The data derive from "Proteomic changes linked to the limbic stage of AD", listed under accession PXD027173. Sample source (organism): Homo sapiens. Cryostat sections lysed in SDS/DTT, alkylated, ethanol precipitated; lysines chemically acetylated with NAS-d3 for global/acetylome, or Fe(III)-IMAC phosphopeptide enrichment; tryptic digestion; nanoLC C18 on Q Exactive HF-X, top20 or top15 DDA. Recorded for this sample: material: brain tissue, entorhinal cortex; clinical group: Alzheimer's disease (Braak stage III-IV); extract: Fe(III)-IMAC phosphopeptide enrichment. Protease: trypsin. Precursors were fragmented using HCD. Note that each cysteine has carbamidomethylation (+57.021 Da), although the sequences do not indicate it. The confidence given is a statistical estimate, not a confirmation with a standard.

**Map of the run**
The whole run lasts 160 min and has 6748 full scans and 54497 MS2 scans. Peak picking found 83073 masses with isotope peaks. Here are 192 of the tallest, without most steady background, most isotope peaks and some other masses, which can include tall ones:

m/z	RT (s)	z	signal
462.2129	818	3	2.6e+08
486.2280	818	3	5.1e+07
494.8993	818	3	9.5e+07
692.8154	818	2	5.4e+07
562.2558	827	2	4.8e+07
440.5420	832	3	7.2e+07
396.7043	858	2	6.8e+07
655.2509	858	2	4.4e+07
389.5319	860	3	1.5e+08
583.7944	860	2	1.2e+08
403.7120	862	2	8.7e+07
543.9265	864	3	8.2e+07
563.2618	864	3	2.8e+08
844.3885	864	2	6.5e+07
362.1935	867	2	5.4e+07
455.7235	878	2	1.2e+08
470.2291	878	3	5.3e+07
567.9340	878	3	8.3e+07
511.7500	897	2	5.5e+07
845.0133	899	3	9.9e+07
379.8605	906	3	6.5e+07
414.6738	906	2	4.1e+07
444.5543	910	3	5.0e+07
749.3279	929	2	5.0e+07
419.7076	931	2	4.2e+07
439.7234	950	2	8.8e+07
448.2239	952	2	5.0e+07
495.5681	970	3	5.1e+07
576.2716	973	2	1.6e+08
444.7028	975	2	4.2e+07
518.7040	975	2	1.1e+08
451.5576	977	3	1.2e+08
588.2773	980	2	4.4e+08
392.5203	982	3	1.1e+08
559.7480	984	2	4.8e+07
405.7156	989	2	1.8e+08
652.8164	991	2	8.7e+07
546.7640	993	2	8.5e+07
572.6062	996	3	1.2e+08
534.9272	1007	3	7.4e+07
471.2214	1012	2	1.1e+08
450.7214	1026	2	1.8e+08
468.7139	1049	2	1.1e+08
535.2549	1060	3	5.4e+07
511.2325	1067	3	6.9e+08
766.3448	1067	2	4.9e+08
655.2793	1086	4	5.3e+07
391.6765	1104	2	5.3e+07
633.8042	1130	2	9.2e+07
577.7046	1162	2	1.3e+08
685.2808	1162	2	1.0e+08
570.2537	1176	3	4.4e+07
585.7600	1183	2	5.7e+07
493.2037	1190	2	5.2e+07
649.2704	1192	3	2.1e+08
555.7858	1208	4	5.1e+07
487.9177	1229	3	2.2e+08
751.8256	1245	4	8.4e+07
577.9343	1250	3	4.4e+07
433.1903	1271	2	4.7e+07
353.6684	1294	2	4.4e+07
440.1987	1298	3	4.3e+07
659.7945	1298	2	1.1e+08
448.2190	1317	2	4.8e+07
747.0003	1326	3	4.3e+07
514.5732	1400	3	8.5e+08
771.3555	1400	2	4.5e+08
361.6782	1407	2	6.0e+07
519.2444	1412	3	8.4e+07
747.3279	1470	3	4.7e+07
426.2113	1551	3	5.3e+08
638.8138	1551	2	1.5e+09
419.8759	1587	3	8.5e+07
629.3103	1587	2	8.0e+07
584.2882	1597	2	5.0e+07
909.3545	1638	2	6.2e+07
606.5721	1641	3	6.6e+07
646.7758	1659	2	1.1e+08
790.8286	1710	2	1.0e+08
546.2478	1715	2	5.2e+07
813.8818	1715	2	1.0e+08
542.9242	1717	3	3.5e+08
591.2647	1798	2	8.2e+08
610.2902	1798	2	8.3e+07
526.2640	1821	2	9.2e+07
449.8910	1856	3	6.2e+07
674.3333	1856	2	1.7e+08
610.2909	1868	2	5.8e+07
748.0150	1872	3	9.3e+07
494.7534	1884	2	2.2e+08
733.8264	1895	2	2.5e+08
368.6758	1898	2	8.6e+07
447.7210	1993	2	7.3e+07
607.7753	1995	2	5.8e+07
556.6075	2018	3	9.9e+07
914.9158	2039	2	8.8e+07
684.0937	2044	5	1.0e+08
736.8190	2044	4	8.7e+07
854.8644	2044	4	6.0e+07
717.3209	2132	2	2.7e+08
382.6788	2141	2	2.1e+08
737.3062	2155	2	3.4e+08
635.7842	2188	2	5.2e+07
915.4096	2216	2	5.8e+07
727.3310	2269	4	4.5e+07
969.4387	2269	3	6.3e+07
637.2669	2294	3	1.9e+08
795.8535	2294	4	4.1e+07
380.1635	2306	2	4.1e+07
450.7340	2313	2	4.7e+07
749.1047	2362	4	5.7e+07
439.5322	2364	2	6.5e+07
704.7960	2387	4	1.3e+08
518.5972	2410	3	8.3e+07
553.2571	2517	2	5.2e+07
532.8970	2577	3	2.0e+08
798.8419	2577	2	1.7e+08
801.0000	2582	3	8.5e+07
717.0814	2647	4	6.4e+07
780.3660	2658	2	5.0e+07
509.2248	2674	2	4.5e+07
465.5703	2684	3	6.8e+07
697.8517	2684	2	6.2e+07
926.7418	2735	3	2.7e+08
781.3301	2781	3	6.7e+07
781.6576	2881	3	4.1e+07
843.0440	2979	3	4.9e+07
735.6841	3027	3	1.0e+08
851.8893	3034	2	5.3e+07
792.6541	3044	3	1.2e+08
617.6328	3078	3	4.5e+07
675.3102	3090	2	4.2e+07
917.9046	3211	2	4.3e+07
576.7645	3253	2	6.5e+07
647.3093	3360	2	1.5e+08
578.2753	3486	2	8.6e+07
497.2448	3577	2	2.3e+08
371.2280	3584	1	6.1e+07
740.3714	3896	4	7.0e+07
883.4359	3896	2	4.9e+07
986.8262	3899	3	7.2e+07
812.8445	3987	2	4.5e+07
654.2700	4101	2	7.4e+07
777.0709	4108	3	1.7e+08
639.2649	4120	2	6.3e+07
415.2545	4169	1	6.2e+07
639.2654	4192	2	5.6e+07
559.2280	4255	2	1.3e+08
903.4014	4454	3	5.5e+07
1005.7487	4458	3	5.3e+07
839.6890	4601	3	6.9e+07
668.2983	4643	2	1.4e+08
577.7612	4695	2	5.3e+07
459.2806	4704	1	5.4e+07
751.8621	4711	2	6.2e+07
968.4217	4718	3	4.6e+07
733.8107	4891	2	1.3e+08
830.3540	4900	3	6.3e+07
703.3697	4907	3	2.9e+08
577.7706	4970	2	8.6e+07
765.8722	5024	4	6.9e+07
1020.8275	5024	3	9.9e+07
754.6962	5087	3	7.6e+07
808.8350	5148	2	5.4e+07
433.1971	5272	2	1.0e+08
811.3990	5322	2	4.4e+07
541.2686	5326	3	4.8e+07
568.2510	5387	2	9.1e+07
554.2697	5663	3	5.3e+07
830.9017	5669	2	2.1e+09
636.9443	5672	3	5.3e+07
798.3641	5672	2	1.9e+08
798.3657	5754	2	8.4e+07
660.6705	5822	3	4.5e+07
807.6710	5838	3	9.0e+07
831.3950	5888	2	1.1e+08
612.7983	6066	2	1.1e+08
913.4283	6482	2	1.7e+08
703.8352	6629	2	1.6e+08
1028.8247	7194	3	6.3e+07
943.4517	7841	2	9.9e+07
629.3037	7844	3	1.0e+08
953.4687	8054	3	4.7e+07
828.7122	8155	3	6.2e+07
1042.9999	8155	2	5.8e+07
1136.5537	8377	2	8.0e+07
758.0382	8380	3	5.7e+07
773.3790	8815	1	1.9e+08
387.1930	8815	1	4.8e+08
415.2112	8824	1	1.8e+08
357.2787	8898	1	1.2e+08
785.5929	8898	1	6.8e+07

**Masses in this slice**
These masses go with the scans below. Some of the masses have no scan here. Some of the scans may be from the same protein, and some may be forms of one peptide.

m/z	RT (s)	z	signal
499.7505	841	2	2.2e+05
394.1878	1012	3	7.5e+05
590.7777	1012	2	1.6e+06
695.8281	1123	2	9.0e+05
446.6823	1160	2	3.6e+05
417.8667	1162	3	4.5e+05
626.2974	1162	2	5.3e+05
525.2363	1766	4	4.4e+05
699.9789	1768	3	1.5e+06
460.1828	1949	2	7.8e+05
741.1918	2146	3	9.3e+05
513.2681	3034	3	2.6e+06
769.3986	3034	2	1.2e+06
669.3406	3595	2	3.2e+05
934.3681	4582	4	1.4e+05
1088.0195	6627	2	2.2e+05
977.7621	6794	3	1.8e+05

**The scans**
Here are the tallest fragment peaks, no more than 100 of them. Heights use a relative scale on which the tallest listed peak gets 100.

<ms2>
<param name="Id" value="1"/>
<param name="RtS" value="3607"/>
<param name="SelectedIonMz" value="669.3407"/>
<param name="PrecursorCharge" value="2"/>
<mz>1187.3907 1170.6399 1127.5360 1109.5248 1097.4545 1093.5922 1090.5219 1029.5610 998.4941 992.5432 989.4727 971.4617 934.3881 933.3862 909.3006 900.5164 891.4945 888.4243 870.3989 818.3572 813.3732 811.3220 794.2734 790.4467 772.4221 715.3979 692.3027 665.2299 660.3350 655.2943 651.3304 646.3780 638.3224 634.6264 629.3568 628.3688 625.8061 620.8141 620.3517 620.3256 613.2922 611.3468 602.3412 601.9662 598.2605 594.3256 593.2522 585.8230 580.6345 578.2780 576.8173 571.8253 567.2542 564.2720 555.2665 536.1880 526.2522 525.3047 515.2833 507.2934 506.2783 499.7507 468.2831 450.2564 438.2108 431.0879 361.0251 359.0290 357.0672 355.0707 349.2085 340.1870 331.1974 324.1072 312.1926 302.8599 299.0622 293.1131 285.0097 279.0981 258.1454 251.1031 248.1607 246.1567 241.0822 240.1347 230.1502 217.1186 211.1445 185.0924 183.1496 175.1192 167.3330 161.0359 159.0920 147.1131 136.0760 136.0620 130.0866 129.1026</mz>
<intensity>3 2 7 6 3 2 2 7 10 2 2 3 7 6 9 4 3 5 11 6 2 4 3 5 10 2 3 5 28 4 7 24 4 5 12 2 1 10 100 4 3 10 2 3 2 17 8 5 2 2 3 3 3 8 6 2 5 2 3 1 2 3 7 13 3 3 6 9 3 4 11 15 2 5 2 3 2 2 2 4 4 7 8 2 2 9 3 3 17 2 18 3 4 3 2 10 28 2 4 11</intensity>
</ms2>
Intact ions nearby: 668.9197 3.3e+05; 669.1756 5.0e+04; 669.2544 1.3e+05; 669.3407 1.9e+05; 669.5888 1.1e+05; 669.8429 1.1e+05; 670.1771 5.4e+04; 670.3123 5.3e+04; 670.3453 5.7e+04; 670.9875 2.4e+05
Suggested sequence: PLEKGS(ph)PVTTTK
Est. probability: 0.99
Could also be: none in contention
Interpreted peaks:
147.1131: y1
248.1607: y2
349.2085: y3
450.2564: y4
646.3780: y6
813.3732: y7
870.3989: y8
998.4941: y9
499.7507: y9(2+)
1127.5360: y10
564.2720: y10(2+)
620.8141: y11(2+)
211.1445: b2
340.1870: b3
468.2831: b4
525.3047: b5
692.3027: b6
888.4243: b8
989.4727: b9
1090.5219: b10
129.1026: y1-18
130.0866: y1-17
230.1502: y2-18
331.1974: y3-18
628.3688: y6-18
629.3568: y6-17
715.3979: y7-98
772.4221: y8-98
900.5164: y9-98
1029.5610: y10-98
1109.5248: y10-18
515.2833: y10-98(2+)
555.2665: y10-18(2+)
571.8253: y11-98(2+)
507.2934: b5-18
594.3256: b6-98
790.4467: b8-98
891.4945: b9-98
971.4617: b9-18
992.5432: b10-98
1093.5922: b11-98
183.1496: a2
312.1926: a3
620.3517: p-98(2+)
660.3350: p-18(2+)
240.1347: internal-EK-18
258.1454: internal-EK

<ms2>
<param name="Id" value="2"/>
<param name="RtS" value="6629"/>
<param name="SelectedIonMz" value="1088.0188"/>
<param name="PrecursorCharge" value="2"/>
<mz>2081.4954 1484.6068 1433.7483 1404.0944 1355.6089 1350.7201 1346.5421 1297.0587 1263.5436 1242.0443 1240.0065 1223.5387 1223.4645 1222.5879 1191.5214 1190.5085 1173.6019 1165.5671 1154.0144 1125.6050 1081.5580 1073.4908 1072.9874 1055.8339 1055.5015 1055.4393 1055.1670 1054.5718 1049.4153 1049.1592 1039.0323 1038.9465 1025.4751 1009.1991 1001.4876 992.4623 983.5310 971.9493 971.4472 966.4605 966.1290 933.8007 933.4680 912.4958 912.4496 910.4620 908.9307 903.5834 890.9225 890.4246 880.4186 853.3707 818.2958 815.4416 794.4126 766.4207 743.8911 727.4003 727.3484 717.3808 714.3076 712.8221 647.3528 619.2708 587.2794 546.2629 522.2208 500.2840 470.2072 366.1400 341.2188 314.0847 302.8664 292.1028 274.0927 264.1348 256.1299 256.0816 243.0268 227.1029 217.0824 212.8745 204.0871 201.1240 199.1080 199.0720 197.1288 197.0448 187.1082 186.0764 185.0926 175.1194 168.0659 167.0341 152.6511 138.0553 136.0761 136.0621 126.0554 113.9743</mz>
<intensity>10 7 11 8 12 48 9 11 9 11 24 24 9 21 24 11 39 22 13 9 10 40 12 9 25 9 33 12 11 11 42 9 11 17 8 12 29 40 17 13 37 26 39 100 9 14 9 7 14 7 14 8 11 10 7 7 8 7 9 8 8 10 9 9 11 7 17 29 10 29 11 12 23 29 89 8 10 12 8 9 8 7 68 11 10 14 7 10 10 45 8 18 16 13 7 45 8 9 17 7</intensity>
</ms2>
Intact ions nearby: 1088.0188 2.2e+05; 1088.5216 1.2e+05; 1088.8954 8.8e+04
Suggested sequence: SVATGPMT(ph)PQAAAPPAFPEVR
Est. probability: 0.99
Could also be: none in contention
Interpreted peaks:
175.1194: y1
500.2840: y4
647.3528: y5
815.4416: y7
912.4958: y8
983.5310: y9
1054.5718: y10
1125.6050: y11
1350.7201: y13
880.4186: y16(2+)
908.9307: y17(2+)
187.1082: b2
1263.5436: b13
1433.7483: y14-98
717.3808: y14-98(2+)
910.4620: y18-98(2+)
727.3484: b8-98
1165.5671: b13-98
1039.0323: p-98(2+)
256.1299: internal-TGP

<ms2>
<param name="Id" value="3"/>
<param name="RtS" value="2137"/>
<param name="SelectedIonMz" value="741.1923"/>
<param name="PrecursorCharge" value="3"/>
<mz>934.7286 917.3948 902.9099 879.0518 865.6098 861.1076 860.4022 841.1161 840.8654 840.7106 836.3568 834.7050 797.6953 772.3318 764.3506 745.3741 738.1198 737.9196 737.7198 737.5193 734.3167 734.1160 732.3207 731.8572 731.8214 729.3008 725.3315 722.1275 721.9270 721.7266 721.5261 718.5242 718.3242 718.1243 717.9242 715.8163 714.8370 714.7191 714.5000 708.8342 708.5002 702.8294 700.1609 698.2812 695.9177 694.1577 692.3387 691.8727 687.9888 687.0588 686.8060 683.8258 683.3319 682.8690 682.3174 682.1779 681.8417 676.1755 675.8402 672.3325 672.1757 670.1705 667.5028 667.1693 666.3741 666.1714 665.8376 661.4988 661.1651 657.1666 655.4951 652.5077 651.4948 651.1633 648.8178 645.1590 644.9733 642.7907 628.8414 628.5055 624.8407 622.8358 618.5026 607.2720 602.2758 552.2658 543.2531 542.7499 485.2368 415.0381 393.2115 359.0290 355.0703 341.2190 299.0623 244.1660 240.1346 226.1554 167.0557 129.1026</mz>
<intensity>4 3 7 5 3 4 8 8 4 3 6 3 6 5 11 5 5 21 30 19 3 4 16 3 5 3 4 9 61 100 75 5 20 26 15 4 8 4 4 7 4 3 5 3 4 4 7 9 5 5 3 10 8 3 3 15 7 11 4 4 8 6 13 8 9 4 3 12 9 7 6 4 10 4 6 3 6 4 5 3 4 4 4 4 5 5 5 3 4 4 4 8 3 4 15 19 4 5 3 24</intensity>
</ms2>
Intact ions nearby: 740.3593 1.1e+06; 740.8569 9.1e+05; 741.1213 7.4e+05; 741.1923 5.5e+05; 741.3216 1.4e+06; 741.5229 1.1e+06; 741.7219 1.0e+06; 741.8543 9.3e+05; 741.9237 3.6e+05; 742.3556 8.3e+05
Suggested sequence: none found

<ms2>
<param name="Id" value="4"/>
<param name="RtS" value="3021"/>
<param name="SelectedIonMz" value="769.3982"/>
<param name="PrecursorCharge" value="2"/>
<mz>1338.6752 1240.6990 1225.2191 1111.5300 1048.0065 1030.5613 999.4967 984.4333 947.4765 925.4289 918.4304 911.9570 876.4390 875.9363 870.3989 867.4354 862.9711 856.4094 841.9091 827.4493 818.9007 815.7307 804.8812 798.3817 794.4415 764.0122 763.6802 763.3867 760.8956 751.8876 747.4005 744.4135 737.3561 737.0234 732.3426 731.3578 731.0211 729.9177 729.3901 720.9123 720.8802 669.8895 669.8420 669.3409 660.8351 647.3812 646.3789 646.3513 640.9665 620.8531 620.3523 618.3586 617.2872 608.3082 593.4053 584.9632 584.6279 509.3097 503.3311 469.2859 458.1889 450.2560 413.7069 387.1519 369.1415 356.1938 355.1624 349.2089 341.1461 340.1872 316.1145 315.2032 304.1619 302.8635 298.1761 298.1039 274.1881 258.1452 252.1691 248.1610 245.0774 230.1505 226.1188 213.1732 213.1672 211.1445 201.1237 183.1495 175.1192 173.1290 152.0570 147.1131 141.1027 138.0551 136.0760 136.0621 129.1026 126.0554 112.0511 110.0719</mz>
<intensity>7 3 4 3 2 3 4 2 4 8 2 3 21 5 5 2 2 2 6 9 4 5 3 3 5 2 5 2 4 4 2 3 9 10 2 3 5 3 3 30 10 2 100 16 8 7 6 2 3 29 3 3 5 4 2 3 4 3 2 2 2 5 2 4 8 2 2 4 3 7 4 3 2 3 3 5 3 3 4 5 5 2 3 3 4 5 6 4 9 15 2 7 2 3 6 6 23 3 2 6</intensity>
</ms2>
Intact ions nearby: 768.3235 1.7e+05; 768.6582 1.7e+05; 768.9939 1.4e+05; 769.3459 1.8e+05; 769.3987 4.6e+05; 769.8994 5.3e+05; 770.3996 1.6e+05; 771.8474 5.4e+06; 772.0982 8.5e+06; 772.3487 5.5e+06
Relative to scan 1, the neutral mass is about 200.12 Da heavier. The peaks in common include that scan's y1, y2, y3, y4, y6 and y8.
Suggested sequence: SLPLEKGS(ph)PVTTTK
Est. probability: 0.95
Could also be: none in contention
Interpreted peaks:
147.1131: y1
248.1610: y2
349.2089: y3
450.2560: y4
646.3789: y6
870.3989: y8
669.3409: y12(2+)
201.1237: b2
298.1761: b3
129.1026: y1-18
230.1505: y2-18
620.3523: y12-98(2+)
794.4415: b8-98
173.1290: a2

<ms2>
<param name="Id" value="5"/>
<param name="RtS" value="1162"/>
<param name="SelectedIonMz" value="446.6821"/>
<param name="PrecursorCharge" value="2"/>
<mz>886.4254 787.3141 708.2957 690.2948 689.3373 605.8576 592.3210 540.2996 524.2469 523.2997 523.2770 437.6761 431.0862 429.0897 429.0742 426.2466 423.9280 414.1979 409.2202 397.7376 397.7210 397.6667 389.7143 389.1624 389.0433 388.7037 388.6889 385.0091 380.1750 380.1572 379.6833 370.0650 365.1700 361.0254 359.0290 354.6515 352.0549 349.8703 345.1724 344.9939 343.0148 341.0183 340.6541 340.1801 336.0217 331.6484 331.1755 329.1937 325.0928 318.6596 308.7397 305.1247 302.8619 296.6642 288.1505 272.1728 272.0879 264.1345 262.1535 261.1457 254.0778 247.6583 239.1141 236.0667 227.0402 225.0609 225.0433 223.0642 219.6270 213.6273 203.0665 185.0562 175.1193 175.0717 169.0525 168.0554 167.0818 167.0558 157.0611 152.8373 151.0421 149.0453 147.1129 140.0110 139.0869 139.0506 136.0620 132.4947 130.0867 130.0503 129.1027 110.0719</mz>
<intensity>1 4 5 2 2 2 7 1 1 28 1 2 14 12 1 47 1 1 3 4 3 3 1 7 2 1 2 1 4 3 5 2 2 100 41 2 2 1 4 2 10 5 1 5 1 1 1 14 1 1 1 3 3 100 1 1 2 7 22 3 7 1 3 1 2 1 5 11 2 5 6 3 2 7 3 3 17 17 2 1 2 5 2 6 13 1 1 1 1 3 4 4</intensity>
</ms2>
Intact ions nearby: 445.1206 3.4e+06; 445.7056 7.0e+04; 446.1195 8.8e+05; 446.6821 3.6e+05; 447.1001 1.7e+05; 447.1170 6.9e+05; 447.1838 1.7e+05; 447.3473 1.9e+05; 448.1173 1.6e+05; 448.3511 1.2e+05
Suggested sequence: DSS(ph)PPGPR
Est. probability: 0.99
Could also be: none in contention
Interpreted peaks:
175.1193: y1
272.1728: y2
329.1937: y3
426.2466: y4
213.6273: y4(2+)
523.2997: y5
262.1535: y5(2+)
690.2948: y6
203.0665: b2
370.0650: b3
409.2202: y4-17
592.3210: y6-98
296.6642: y6-98(2+)
340.1801: y7-98(2+)
185.0562: b2-18
272.0879: b3-98
352.0549: b3-18
175.0717: a2
437.6761: p-18(2+)

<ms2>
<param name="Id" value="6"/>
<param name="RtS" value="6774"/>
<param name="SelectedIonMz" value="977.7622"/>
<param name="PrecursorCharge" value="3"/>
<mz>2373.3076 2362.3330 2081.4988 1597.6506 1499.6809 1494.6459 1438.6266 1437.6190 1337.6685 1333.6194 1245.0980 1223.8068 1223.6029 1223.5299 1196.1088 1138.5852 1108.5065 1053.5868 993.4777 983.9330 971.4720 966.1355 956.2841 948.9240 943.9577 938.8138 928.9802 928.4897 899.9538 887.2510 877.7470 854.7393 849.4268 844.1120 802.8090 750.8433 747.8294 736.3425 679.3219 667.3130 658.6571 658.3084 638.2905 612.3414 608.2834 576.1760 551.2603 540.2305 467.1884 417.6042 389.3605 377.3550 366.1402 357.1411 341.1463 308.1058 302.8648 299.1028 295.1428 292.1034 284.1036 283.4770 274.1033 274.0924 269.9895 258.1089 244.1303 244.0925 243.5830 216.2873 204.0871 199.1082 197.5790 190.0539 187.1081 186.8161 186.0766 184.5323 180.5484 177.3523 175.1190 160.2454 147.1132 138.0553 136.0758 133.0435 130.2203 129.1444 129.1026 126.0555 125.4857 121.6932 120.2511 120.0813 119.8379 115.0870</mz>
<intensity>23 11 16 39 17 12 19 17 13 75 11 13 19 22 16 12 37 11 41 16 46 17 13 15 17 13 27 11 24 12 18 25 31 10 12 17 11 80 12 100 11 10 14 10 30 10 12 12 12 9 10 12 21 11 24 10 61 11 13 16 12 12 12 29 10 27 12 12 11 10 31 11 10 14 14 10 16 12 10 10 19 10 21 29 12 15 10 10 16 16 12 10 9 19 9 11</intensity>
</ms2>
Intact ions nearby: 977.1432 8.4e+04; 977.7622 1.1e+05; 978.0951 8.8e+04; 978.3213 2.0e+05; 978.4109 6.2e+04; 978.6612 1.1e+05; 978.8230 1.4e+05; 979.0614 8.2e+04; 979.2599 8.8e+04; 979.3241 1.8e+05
Suggested sequence: DSS(ph)PPGPRPTAFFCPQDGSLGAGSSAMR selected as M+1
Est. probability: 0.55
Could also be: DS(ph)SPPGPRPTAFFCPQDGSLGAGSSAMR selected as M+1 (0.25); DSSPPGPRPT(ph)AFFCPQDGSLGAGSSAMR selected as M+1 (0.10)
Positional isomers that this scan does not fully resolve.
Interpreted peaks, assuming the first:
175.1190: y1
551.2603: y5
608.2834: y6
679.3219: y7
736.3425: y8
849.4268: y9
993.4777: y11
1108.5065: y12
1333.6194: y14
667.3130: y14(2+)
1437.6190: b13
1597.6506: b14
658.3084: y14-18(2+)
1499.6809: b14-98
948.9240: b18-98(2+)
341.1463: internal-PQD
120.0813: immonium F
133.0435: immonium C(cam)
1438.6266: b13 M+1

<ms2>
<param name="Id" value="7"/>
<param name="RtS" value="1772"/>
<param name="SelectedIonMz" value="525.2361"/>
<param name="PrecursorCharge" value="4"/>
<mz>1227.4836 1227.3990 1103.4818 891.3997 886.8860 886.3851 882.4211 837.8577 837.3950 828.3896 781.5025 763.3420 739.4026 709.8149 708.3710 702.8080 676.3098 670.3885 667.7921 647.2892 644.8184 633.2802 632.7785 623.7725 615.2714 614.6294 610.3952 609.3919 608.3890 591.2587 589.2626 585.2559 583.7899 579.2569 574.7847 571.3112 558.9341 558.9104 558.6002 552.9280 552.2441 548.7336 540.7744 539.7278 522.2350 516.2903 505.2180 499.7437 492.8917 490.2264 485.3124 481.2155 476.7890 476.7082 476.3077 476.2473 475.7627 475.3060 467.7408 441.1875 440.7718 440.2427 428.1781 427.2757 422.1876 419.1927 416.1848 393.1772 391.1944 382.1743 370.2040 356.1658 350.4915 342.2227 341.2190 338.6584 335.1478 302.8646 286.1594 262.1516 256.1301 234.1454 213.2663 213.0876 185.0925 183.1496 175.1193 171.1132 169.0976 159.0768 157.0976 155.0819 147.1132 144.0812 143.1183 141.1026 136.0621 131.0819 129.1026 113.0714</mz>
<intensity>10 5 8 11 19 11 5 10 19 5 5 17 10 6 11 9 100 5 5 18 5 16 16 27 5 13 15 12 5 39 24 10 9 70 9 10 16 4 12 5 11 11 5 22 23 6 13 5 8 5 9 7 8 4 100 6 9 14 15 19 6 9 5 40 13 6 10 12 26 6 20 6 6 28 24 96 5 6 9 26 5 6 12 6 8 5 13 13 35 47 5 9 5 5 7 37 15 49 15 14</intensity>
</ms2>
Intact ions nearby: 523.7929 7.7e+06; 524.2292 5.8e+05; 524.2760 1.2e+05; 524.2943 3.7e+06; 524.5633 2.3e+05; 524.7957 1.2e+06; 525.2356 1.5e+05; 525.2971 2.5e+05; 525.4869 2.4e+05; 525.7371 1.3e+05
Suggested sequence: ASPAPPRHT(ph)PDQSPGMESR
Est. probability: 0.99
Could also be: none in contention
Interpreted peaks:
175.1193: y1
262.1516: y2
391.1944: y3
522.2350: y4
579.2569: y5
676.3098: y6
338.6584: y6(2+)
763.3420: y7
382.1743: y7(2+)
891.3997: y8
1103.4818: y10
552.2441: y10(2+)
837.8577: y14(2+)
558.9104: y14(3+)
886.3851: y15(2+)
591.2587: y15(3+)
647.2892: y17(3+)
159.0768: b2
256.1301: b3
837.3950: y15-98(2+)
702.8080: b13-18(2+)
131.0819: a2
428.1781: internal-PDQS
886.8860: y15(2+) M+1

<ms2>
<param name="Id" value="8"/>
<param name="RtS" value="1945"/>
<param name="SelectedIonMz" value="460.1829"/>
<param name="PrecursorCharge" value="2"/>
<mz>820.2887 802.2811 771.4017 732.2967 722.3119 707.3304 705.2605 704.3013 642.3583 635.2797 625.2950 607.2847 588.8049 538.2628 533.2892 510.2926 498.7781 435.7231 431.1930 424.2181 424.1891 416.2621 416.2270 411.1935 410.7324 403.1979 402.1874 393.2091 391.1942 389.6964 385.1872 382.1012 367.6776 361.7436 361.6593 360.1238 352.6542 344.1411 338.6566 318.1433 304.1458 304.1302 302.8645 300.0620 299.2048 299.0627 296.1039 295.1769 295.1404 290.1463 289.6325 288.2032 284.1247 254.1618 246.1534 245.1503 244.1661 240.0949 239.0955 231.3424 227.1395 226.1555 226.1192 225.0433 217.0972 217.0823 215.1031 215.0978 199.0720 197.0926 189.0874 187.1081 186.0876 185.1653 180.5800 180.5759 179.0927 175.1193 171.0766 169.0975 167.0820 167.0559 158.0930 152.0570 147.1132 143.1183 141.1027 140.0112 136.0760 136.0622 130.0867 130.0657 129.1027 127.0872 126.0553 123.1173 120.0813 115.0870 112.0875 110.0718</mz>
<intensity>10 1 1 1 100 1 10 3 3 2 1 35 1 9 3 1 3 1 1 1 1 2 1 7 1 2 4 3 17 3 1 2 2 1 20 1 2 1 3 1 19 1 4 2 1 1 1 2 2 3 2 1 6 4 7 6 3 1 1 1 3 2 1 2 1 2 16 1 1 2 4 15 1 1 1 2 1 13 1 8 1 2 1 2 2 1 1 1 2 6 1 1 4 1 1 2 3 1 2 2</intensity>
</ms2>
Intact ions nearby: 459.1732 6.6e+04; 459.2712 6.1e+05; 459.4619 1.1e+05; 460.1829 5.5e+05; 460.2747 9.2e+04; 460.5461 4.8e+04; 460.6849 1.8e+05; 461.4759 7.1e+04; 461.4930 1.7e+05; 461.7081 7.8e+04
Suggested sequence: VDS(ph)FTDR
Est. probability: 0.99
Could also be: none in contention
Interpreted peaks:
175.1193: y1
290.1463: y2
391.1942: y3
538.2628: y4
705.2605: y5
820.2887: y6
215.1031: b2
382.1012: b3
158.0930: y1-17
607.2847: y5-98
304.1458: y5-98(2+)
722.3119: y6-98
802.2811: y6-18
361.6593: y6-98(2+)
197.0926: b2-18
284.1247: b3-98
431.1930: b4-98
187.1081: a2
411.1935: p-98(2+)
189.0874: internal-TD-28
199.0720: internal-TD-18
217.0823: internal-TD
112.0875: immonium R-17
120.0813: immonium F

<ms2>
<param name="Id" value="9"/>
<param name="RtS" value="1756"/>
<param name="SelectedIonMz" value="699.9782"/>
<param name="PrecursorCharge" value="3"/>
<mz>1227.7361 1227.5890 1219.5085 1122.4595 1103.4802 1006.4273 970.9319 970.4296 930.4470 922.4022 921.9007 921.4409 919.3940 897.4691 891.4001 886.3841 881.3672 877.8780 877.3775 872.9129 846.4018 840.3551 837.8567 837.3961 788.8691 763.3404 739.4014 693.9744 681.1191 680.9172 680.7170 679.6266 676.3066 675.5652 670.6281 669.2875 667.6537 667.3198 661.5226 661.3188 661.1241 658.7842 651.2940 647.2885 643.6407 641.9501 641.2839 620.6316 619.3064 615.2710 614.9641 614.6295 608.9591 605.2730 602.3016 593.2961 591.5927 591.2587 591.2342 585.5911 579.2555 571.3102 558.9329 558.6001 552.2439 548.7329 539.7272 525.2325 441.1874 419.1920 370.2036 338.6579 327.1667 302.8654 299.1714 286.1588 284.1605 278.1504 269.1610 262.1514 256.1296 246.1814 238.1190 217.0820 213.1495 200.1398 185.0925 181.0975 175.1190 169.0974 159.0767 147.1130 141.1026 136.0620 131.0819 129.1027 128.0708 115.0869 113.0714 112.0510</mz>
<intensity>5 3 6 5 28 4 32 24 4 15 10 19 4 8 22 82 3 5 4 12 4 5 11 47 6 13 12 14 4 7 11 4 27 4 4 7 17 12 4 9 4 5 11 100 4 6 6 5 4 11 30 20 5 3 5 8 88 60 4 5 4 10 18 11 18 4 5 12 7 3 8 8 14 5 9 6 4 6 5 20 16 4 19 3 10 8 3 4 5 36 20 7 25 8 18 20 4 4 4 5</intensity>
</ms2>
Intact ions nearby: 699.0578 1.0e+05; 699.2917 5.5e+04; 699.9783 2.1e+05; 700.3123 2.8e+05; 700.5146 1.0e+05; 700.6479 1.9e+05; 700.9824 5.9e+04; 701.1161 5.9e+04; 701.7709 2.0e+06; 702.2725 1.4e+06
The same neutral mass as scan 7, at another charge and at about the same time. The peaks in common include scan 7's y6(2+), y7, y8, y10, y10(2+), y14(2+), y15(2+) and y17(3+).
Suggested sequence: ASPAPPRHT(ph)PDQSPGMESR
Est. probability: 0.99
Could also be: none in contention
Interpreted peaks:
175.1190: y1
262.1514: y2
579.2555: y5
676.3066: y6
338.6579: y6(2+)
763.3404: y7
891.4001: y8
1006.4273: y9
1103.4802: y10
552.2439: y10(2+)
837.8567: y14(2+)
886.3841: y15(2+)
921.9007: y16(2+)
970.4296: y17(2+)
647.2885: y17(3+)
159.0767: b2
256.1296: b3
327.1667: b4
788.8691: y14-98(2+)
837.3961: y15-98(2+)
877.3775: y15-18(2+)
877.8780: y15-17(2+)
872.9129: y16-98(2+)
921.4409: y17-98(2+)
238.1190: b3-18
897.4691: b9-98
619.3064: b12-98(2+)
131.0819: a2
299.1714: a4
667.3198: p-98(3+)
693.9744: p-18(3+)
525.2325: internal-PDQSP
669.2875: internal-PPRHT(ph)
667.6537: p-98(3+) M+1
922.4022: y16(2+) M+1
970.9319: y17(2+) M+1

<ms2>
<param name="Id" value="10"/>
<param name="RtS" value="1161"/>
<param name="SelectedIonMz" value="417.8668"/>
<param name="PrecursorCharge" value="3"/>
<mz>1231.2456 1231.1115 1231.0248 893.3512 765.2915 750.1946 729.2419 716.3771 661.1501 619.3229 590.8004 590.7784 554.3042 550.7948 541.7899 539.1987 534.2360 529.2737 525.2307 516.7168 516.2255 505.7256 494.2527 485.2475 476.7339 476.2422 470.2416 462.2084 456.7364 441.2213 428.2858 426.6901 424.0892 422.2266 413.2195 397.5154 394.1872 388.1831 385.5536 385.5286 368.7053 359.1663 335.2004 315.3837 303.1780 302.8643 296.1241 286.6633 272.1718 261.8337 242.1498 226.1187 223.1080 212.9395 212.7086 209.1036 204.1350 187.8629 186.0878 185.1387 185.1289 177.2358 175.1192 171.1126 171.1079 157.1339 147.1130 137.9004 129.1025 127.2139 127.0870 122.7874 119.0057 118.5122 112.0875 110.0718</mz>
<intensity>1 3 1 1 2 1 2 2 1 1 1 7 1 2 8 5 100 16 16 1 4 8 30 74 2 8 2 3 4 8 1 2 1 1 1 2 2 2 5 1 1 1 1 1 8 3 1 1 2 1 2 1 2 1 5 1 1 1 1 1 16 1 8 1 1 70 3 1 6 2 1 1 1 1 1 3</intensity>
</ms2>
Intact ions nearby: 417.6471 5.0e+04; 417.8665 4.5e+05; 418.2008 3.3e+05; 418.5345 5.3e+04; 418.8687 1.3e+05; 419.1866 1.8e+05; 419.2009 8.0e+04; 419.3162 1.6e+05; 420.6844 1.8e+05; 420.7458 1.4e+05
Suggested sequence: ALGSARS(ph)PEGAR
Est. probability: 0.99
Could also be: none in contention
Interpreted peaks:
175.1192: y1
303.1780: y3
529.2737: y5
426.6901: y7(2+)
462.2084: y8(2+)
505.7256: y9(2+)
534.2360: y10(2+)
590.7784: y11(2+)
394.1872: y11(3+)
185.1289: b2
242.1498: b3
413.2195: y8-98(2+)
456.7364: y9-98(2+)
485.2475: y10-98(2+)
525.2307: y10-18(2+)
541.7899: y11-98(2+)
157.1339: a2
171.1126: internal-LG
112.0875: immonium R-17

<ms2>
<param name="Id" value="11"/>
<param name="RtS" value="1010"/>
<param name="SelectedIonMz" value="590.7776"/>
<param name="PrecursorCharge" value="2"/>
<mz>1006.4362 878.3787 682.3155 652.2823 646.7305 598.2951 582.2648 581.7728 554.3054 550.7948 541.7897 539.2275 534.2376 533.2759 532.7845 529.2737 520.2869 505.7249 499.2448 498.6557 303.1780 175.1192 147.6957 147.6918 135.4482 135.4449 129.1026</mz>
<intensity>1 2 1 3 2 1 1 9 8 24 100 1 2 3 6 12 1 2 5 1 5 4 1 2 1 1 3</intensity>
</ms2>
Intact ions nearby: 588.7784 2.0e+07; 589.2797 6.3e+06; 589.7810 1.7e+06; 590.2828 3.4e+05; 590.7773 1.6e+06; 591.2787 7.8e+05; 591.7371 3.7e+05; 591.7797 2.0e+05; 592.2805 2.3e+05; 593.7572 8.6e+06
Against scan 10, this peptide measures about 71.04 Da lighter. The peaks in common include that scan's y1, y3, y5, y9(2+) and y10(2+).
Suggested sequence: LGSARS(ph)PEGAR
Est. probability: 0.95
Could also be: none in contention
Interpreted peaks:
175.1192: y1
303.1780: y3
529.2737: y5
505.7249: y9(2+)
534.2376: y10(2+)
652.2823: b6
878.3787: b8
1006.4362: b10
598.2951: y6-98
554.3054: b6-98
541.7897: p-98(2+)
581.7728: p-18(2+)
582.2648: p-17(2+)

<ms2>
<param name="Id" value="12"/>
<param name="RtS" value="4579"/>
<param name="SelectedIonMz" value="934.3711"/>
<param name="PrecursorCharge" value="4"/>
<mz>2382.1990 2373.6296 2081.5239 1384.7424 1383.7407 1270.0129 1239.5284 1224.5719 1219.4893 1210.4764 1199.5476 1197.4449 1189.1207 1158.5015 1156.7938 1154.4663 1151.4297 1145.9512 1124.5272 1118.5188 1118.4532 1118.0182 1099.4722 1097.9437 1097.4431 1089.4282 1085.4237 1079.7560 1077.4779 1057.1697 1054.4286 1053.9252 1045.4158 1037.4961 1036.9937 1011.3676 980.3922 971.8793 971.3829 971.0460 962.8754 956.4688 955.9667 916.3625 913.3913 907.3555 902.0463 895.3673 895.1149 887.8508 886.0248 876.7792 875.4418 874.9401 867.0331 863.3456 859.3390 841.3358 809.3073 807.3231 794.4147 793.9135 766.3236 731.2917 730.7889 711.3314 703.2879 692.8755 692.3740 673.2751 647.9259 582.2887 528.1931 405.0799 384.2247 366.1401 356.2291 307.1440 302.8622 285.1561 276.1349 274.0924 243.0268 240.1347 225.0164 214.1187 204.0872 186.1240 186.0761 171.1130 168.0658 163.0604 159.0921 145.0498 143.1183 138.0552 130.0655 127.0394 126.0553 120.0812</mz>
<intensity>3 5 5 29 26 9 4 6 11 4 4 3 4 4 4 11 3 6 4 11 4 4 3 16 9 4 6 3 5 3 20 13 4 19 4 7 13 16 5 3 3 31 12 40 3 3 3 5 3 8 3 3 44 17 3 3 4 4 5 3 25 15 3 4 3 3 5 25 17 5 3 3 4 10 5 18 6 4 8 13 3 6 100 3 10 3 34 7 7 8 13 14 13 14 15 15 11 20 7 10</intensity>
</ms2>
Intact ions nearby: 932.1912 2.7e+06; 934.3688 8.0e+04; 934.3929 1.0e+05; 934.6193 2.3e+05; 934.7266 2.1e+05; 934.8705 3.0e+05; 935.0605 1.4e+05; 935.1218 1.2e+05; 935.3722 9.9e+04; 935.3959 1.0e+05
Suggested sequence: AVNVS(ph)EESDWTENSFQGGQEDGGDDKENHGECK
Est. probability: 0.90
Could also be: AVNVSEES(ph)DWTENSFQGGQEDGGDDKENHGECK (0.10)
Positional isomers that this scan does not fully resolve.
Interpreted peaks, assuming the first:
307.1440: y2
673.2751: y12(2+)
730.7889: y13(2+)
859.3390: y15(2+)
887.8508: y16(2+)
916.3625: y17(2+)
980.3922: y18(2+)
1053.9252: y19(2+)
1097.4431: y20(2+)
1154.4663: y21(2+)
171.1130: b2
285.1561: b3
384.2247: b4
809.3073: b7
1011.3676: b9
1197.4449: b10
907.3555: y17-18(2+)
971.3829: y18-18(2+)
971.8793: y18-17(2+)
1045.4158: y19-17(2+)
1145.9512: y21-17(2+)
1210.4764: y22-17(2+)
582.2887: b6-98
711.3314: b7-98
913.3913: b9-98
1099.4722: b10-98
143.1183: a2
356.2291: a4
120.0812: immonium F
159.0921: immonium W
731.2917: y13(2+) M+1
1054.4286: y19(2+) M+1
1097.9437: y20(2+) M+1

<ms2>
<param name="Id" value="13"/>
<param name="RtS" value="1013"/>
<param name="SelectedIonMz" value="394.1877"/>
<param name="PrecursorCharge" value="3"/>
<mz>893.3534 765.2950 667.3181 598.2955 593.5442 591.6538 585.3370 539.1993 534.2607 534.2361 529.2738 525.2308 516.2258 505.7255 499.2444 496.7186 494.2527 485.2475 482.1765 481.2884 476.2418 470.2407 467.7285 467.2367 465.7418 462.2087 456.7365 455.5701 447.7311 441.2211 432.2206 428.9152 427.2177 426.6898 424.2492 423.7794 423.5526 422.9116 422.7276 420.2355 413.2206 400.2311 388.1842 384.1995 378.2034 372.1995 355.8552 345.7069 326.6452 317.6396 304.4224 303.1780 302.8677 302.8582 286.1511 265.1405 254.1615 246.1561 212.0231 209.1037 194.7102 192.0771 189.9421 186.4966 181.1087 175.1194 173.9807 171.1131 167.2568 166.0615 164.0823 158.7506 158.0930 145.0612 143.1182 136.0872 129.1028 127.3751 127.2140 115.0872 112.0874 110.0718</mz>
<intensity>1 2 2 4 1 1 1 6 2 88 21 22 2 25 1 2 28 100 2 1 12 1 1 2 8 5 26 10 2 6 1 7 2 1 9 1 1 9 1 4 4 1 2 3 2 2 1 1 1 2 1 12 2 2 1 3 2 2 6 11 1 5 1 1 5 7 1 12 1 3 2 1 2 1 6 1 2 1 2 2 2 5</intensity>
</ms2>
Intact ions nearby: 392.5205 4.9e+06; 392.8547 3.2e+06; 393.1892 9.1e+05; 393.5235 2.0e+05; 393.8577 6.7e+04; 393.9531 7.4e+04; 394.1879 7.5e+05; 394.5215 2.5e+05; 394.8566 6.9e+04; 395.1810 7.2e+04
The same neutral mass as scan 11, at another charge and at about the same time. The peaks in common include scan 11's y1, y3, y5, y9(2+) and y10(2+).
Suggested sequence: LGSARS(ph)PEGAR
Est. probability: 0.99
Could also be: none in contention
Interpreted peaks:
175.1194: y1
246.1561: y2
303.1780: y3
432.2206: y4
529.2738: y5
265.1405: y5(2+)
426.6898: y7(2+)
462.2087: y8(2+)
505.7255: y9(2+)
534.2361: y10(2+)
171.1131: b2
326.6452: b6(2+)
158.0930: y1-17
286.1511: y3-17
598.2955: y6-98
413.2206: y8-98(2+)
456.7365: y9-98(2+)
496.7186: y9-18(2+)
485.2475: y10-98(2+)
525.2308: y10-18(2+)
317.6396: b6-18(2+)
143.1182: a2
388.1842: p-18(3+)
145.0612: internal-GS
372.1995: internal-GSAR
482.1765: internal-SARS(ph)
112.0874: immonium R-17

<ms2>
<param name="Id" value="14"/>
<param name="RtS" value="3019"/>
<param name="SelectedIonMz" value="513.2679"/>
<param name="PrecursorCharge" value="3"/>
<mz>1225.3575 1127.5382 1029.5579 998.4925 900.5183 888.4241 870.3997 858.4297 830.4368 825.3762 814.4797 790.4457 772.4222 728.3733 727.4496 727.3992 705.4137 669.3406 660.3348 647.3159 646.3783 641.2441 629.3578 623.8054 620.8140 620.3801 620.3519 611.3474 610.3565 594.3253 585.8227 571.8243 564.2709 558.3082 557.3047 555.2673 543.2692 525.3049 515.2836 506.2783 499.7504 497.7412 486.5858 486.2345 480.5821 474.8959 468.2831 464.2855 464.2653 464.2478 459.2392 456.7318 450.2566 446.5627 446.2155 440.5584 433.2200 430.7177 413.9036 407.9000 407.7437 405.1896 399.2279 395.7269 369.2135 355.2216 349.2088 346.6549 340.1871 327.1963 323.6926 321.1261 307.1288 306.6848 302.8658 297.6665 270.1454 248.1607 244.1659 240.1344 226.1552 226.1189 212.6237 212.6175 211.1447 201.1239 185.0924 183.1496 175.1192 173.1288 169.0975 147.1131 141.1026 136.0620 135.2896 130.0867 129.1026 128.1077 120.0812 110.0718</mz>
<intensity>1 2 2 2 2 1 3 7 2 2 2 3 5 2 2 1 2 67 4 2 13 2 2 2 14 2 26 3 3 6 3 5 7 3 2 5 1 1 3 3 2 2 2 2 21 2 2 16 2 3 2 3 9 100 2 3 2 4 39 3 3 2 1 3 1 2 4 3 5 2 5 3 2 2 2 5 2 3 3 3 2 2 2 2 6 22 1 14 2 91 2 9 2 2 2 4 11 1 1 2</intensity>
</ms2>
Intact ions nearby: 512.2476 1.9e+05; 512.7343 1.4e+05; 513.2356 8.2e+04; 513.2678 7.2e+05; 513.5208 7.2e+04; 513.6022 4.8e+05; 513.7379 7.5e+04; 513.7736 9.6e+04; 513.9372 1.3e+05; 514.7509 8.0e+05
The same neutral mass as scan 4, in a different charge state and at about the same time. The peaks in common include scan 4's b2, y1, y2, y3, y4, y6, y8 and y12(2+).
Suggested sequence: SLPLEKGS(ph)PVTTTK
Est. probability: 0.99
Could also be: none in contention
Interpreted peaks:
147.1131: y1
248.1607: y2
349.2088: y3
450.2566: y4
646.3783: y6
323.6926: y6(2+)
870.3997: y8
998.4925: y9
499.7504: y9(2+)
1127.5382: y10
564.2709: y10(2+)
620.8140: y11(2+)
669.3406: y12(2+)
446.5627: y12(3+)
201.1239: b2
129.1026: y1-18
130.0867: y1-17
629.3578: y6-17
772.4222: y8-98
900.5183: y9-98
1029.5579: y10-98
515.2836: y10-98(2+)
555.2673: y10-18(2+)
571.8243: y11-98(2+)
620.3519: y12-98(2+)
660.3348: y12-18(2+)
486.2345: b9-18(2+)
173.1288: a2
183.1496: internal-LP-28
211.1447: internal-LP
340.1871: internal-PLE
399.2279: internal-PVTT
468.2831: internal-PLEK
525.3049: internal-PLEKG

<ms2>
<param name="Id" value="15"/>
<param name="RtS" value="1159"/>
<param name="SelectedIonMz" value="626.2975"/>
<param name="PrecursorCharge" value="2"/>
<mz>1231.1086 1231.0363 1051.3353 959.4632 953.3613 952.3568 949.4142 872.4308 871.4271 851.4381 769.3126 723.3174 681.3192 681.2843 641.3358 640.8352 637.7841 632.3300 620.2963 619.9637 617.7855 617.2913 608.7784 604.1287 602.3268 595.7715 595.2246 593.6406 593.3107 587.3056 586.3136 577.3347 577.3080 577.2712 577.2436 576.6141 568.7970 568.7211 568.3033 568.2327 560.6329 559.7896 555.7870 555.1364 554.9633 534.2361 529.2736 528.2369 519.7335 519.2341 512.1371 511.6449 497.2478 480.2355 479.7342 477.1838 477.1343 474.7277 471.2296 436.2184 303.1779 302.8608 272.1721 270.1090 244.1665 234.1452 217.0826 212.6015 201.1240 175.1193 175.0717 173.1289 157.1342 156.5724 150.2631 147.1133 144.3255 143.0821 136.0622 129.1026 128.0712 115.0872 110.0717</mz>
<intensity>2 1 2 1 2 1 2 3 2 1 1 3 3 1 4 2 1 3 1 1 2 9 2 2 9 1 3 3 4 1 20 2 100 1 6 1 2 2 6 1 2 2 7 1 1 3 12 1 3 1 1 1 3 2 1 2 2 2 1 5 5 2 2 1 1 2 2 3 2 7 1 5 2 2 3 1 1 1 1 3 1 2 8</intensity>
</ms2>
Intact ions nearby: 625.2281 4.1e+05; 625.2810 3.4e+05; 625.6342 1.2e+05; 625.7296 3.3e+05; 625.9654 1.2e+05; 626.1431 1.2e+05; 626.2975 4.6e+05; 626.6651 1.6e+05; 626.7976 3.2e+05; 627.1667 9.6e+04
Same neutral mass as scan 10, at another charge and at about the same time. Shared peaks include scan 10's y1, y3, y5 and y10(2+).
Suggested sequence: ALGSARS(ph)PEGAR
Est. probability: 0.65
Could also be: ALGS(ph)ARSPEGAR (0.20)
Positional isomers that this scan does not fully resolve.
Interpreted peaks, assuming the first:
175.1193: y1
303.1779: y3
529.2736: y5
534.2361: y10(2+)
723.3174: b7
949.4142: b9
851.4381: b9-98
157.1342: a2
577.3080: p-98(2+)
617.2913: p-18(2+)
617.7855: p-17(2+)

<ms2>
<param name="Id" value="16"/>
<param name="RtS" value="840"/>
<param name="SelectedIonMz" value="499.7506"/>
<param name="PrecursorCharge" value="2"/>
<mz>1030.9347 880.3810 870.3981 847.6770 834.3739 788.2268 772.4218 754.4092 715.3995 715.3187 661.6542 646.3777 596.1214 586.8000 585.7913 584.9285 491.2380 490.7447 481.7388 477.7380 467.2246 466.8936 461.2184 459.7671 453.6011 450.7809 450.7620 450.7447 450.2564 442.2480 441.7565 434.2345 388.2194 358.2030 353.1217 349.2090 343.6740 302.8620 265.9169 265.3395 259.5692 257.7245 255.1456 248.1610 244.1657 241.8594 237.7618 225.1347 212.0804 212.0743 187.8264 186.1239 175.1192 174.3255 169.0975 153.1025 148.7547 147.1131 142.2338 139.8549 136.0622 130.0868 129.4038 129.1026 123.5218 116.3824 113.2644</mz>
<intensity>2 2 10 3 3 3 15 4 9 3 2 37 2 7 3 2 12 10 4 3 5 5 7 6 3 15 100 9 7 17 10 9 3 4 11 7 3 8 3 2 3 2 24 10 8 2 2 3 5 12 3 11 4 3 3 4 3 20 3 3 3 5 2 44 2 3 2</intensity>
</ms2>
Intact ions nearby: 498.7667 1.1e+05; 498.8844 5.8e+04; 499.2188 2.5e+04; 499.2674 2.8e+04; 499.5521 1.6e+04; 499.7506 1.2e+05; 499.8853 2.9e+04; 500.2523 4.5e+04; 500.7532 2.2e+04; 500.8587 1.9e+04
Compared with scan 1, the neutral mass is about 339.18 Da lighter. Shared peaks include scan 1's y1, y2, y3, y4, y6 and y8. Moved by the same mass: that scan's b5 to 186.1239 (b2 here), b6 to 353.1217 (b3 here).
Suggested sequence: KGS(ph)PVTTTK
Est. probability: 0.99
Could also be: none in contention
Interpreted peaks:
147.1131: y1
248.1610: y2
349.2090: y3
450.2564: y4
646.3777: y6
870.3981: y8
186.1239: b2
353.1217: b3
129.1026: y1-18
130.0868: y1-17
715.3995: y7-98
358.2030: y7-98(2+)
772.4218: y8-98
169.0975: b2-17
255.1456: b3-98
754.4092: b8-98
834.3739: b8-18
450.7620: p-98(2+)
490.7447: p-18(2+)
491.2380: p-17(2+)

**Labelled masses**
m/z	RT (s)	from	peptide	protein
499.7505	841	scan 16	KGS(ph)PVTTTK	GPRIN1
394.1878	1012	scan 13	LGSARS(ph)PEGAR	GPRIN1
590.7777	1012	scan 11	LGSARS(ph)PEGAR	GPRIN1
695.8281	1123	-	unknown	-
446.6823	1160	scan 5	DSS(ph)PPGPR	GPRIN1
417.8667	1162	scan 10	ALGSARS(ph)PEGAR	GPRIN1
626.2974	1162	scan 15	ALGSARS(ph)PEGAR (site uncertain)	GPRIN1
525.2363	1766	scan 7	ASPAPPRHT(ph)PDQSPGMESR	GPRIN1
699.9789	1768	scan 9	ASPAPPRHT(ph)PDQSPGMESR	GPRIN1
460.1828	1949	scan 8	VDS(ph)FTDR	PPM1E
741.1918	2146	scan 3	unknown	-
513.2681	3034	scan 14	SLPLEKGS(ph)PVTTTK	GPRIN1
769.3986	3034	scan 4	SLPLEKGS(ph)PVTTTK	GPRIN1
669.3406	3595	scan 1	PLEKGS(ph)PVTTTK	GPRIN1
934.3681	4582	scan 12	AVNVS(ph)EESDWTENSFQGGQEDGGDDKENHGECK (site uncertain)	PPM1E
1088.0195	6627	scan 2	SVATGPMT(ph)PQAAAPPAFPEVR	GPRIN1
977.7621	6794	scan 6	DSS(ph)PPGPRPTAFFCPQDGSLGAGSSAMR selected as M+1 (site uncertain)	GPRIN1

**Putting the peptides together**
- Scans 1, 2, 4, 5, 6, 7, 9, 10, 11, 13, 14, 15 and 16: 9 peptides of G protein-regulated inducer of neurite outgrowth 1 (GPRIN1, Q7Z2K8). These scans cover residues 16-43, 52-70, 608-621, 731-742 and 870-890 of its 1008 residues.
- Scans 8 and 12: 2 peptides of Protein phosphatase 1E (PPM1E, Q8WY54). These scans cover residues 494-526 and 546-552 of its 755 residues.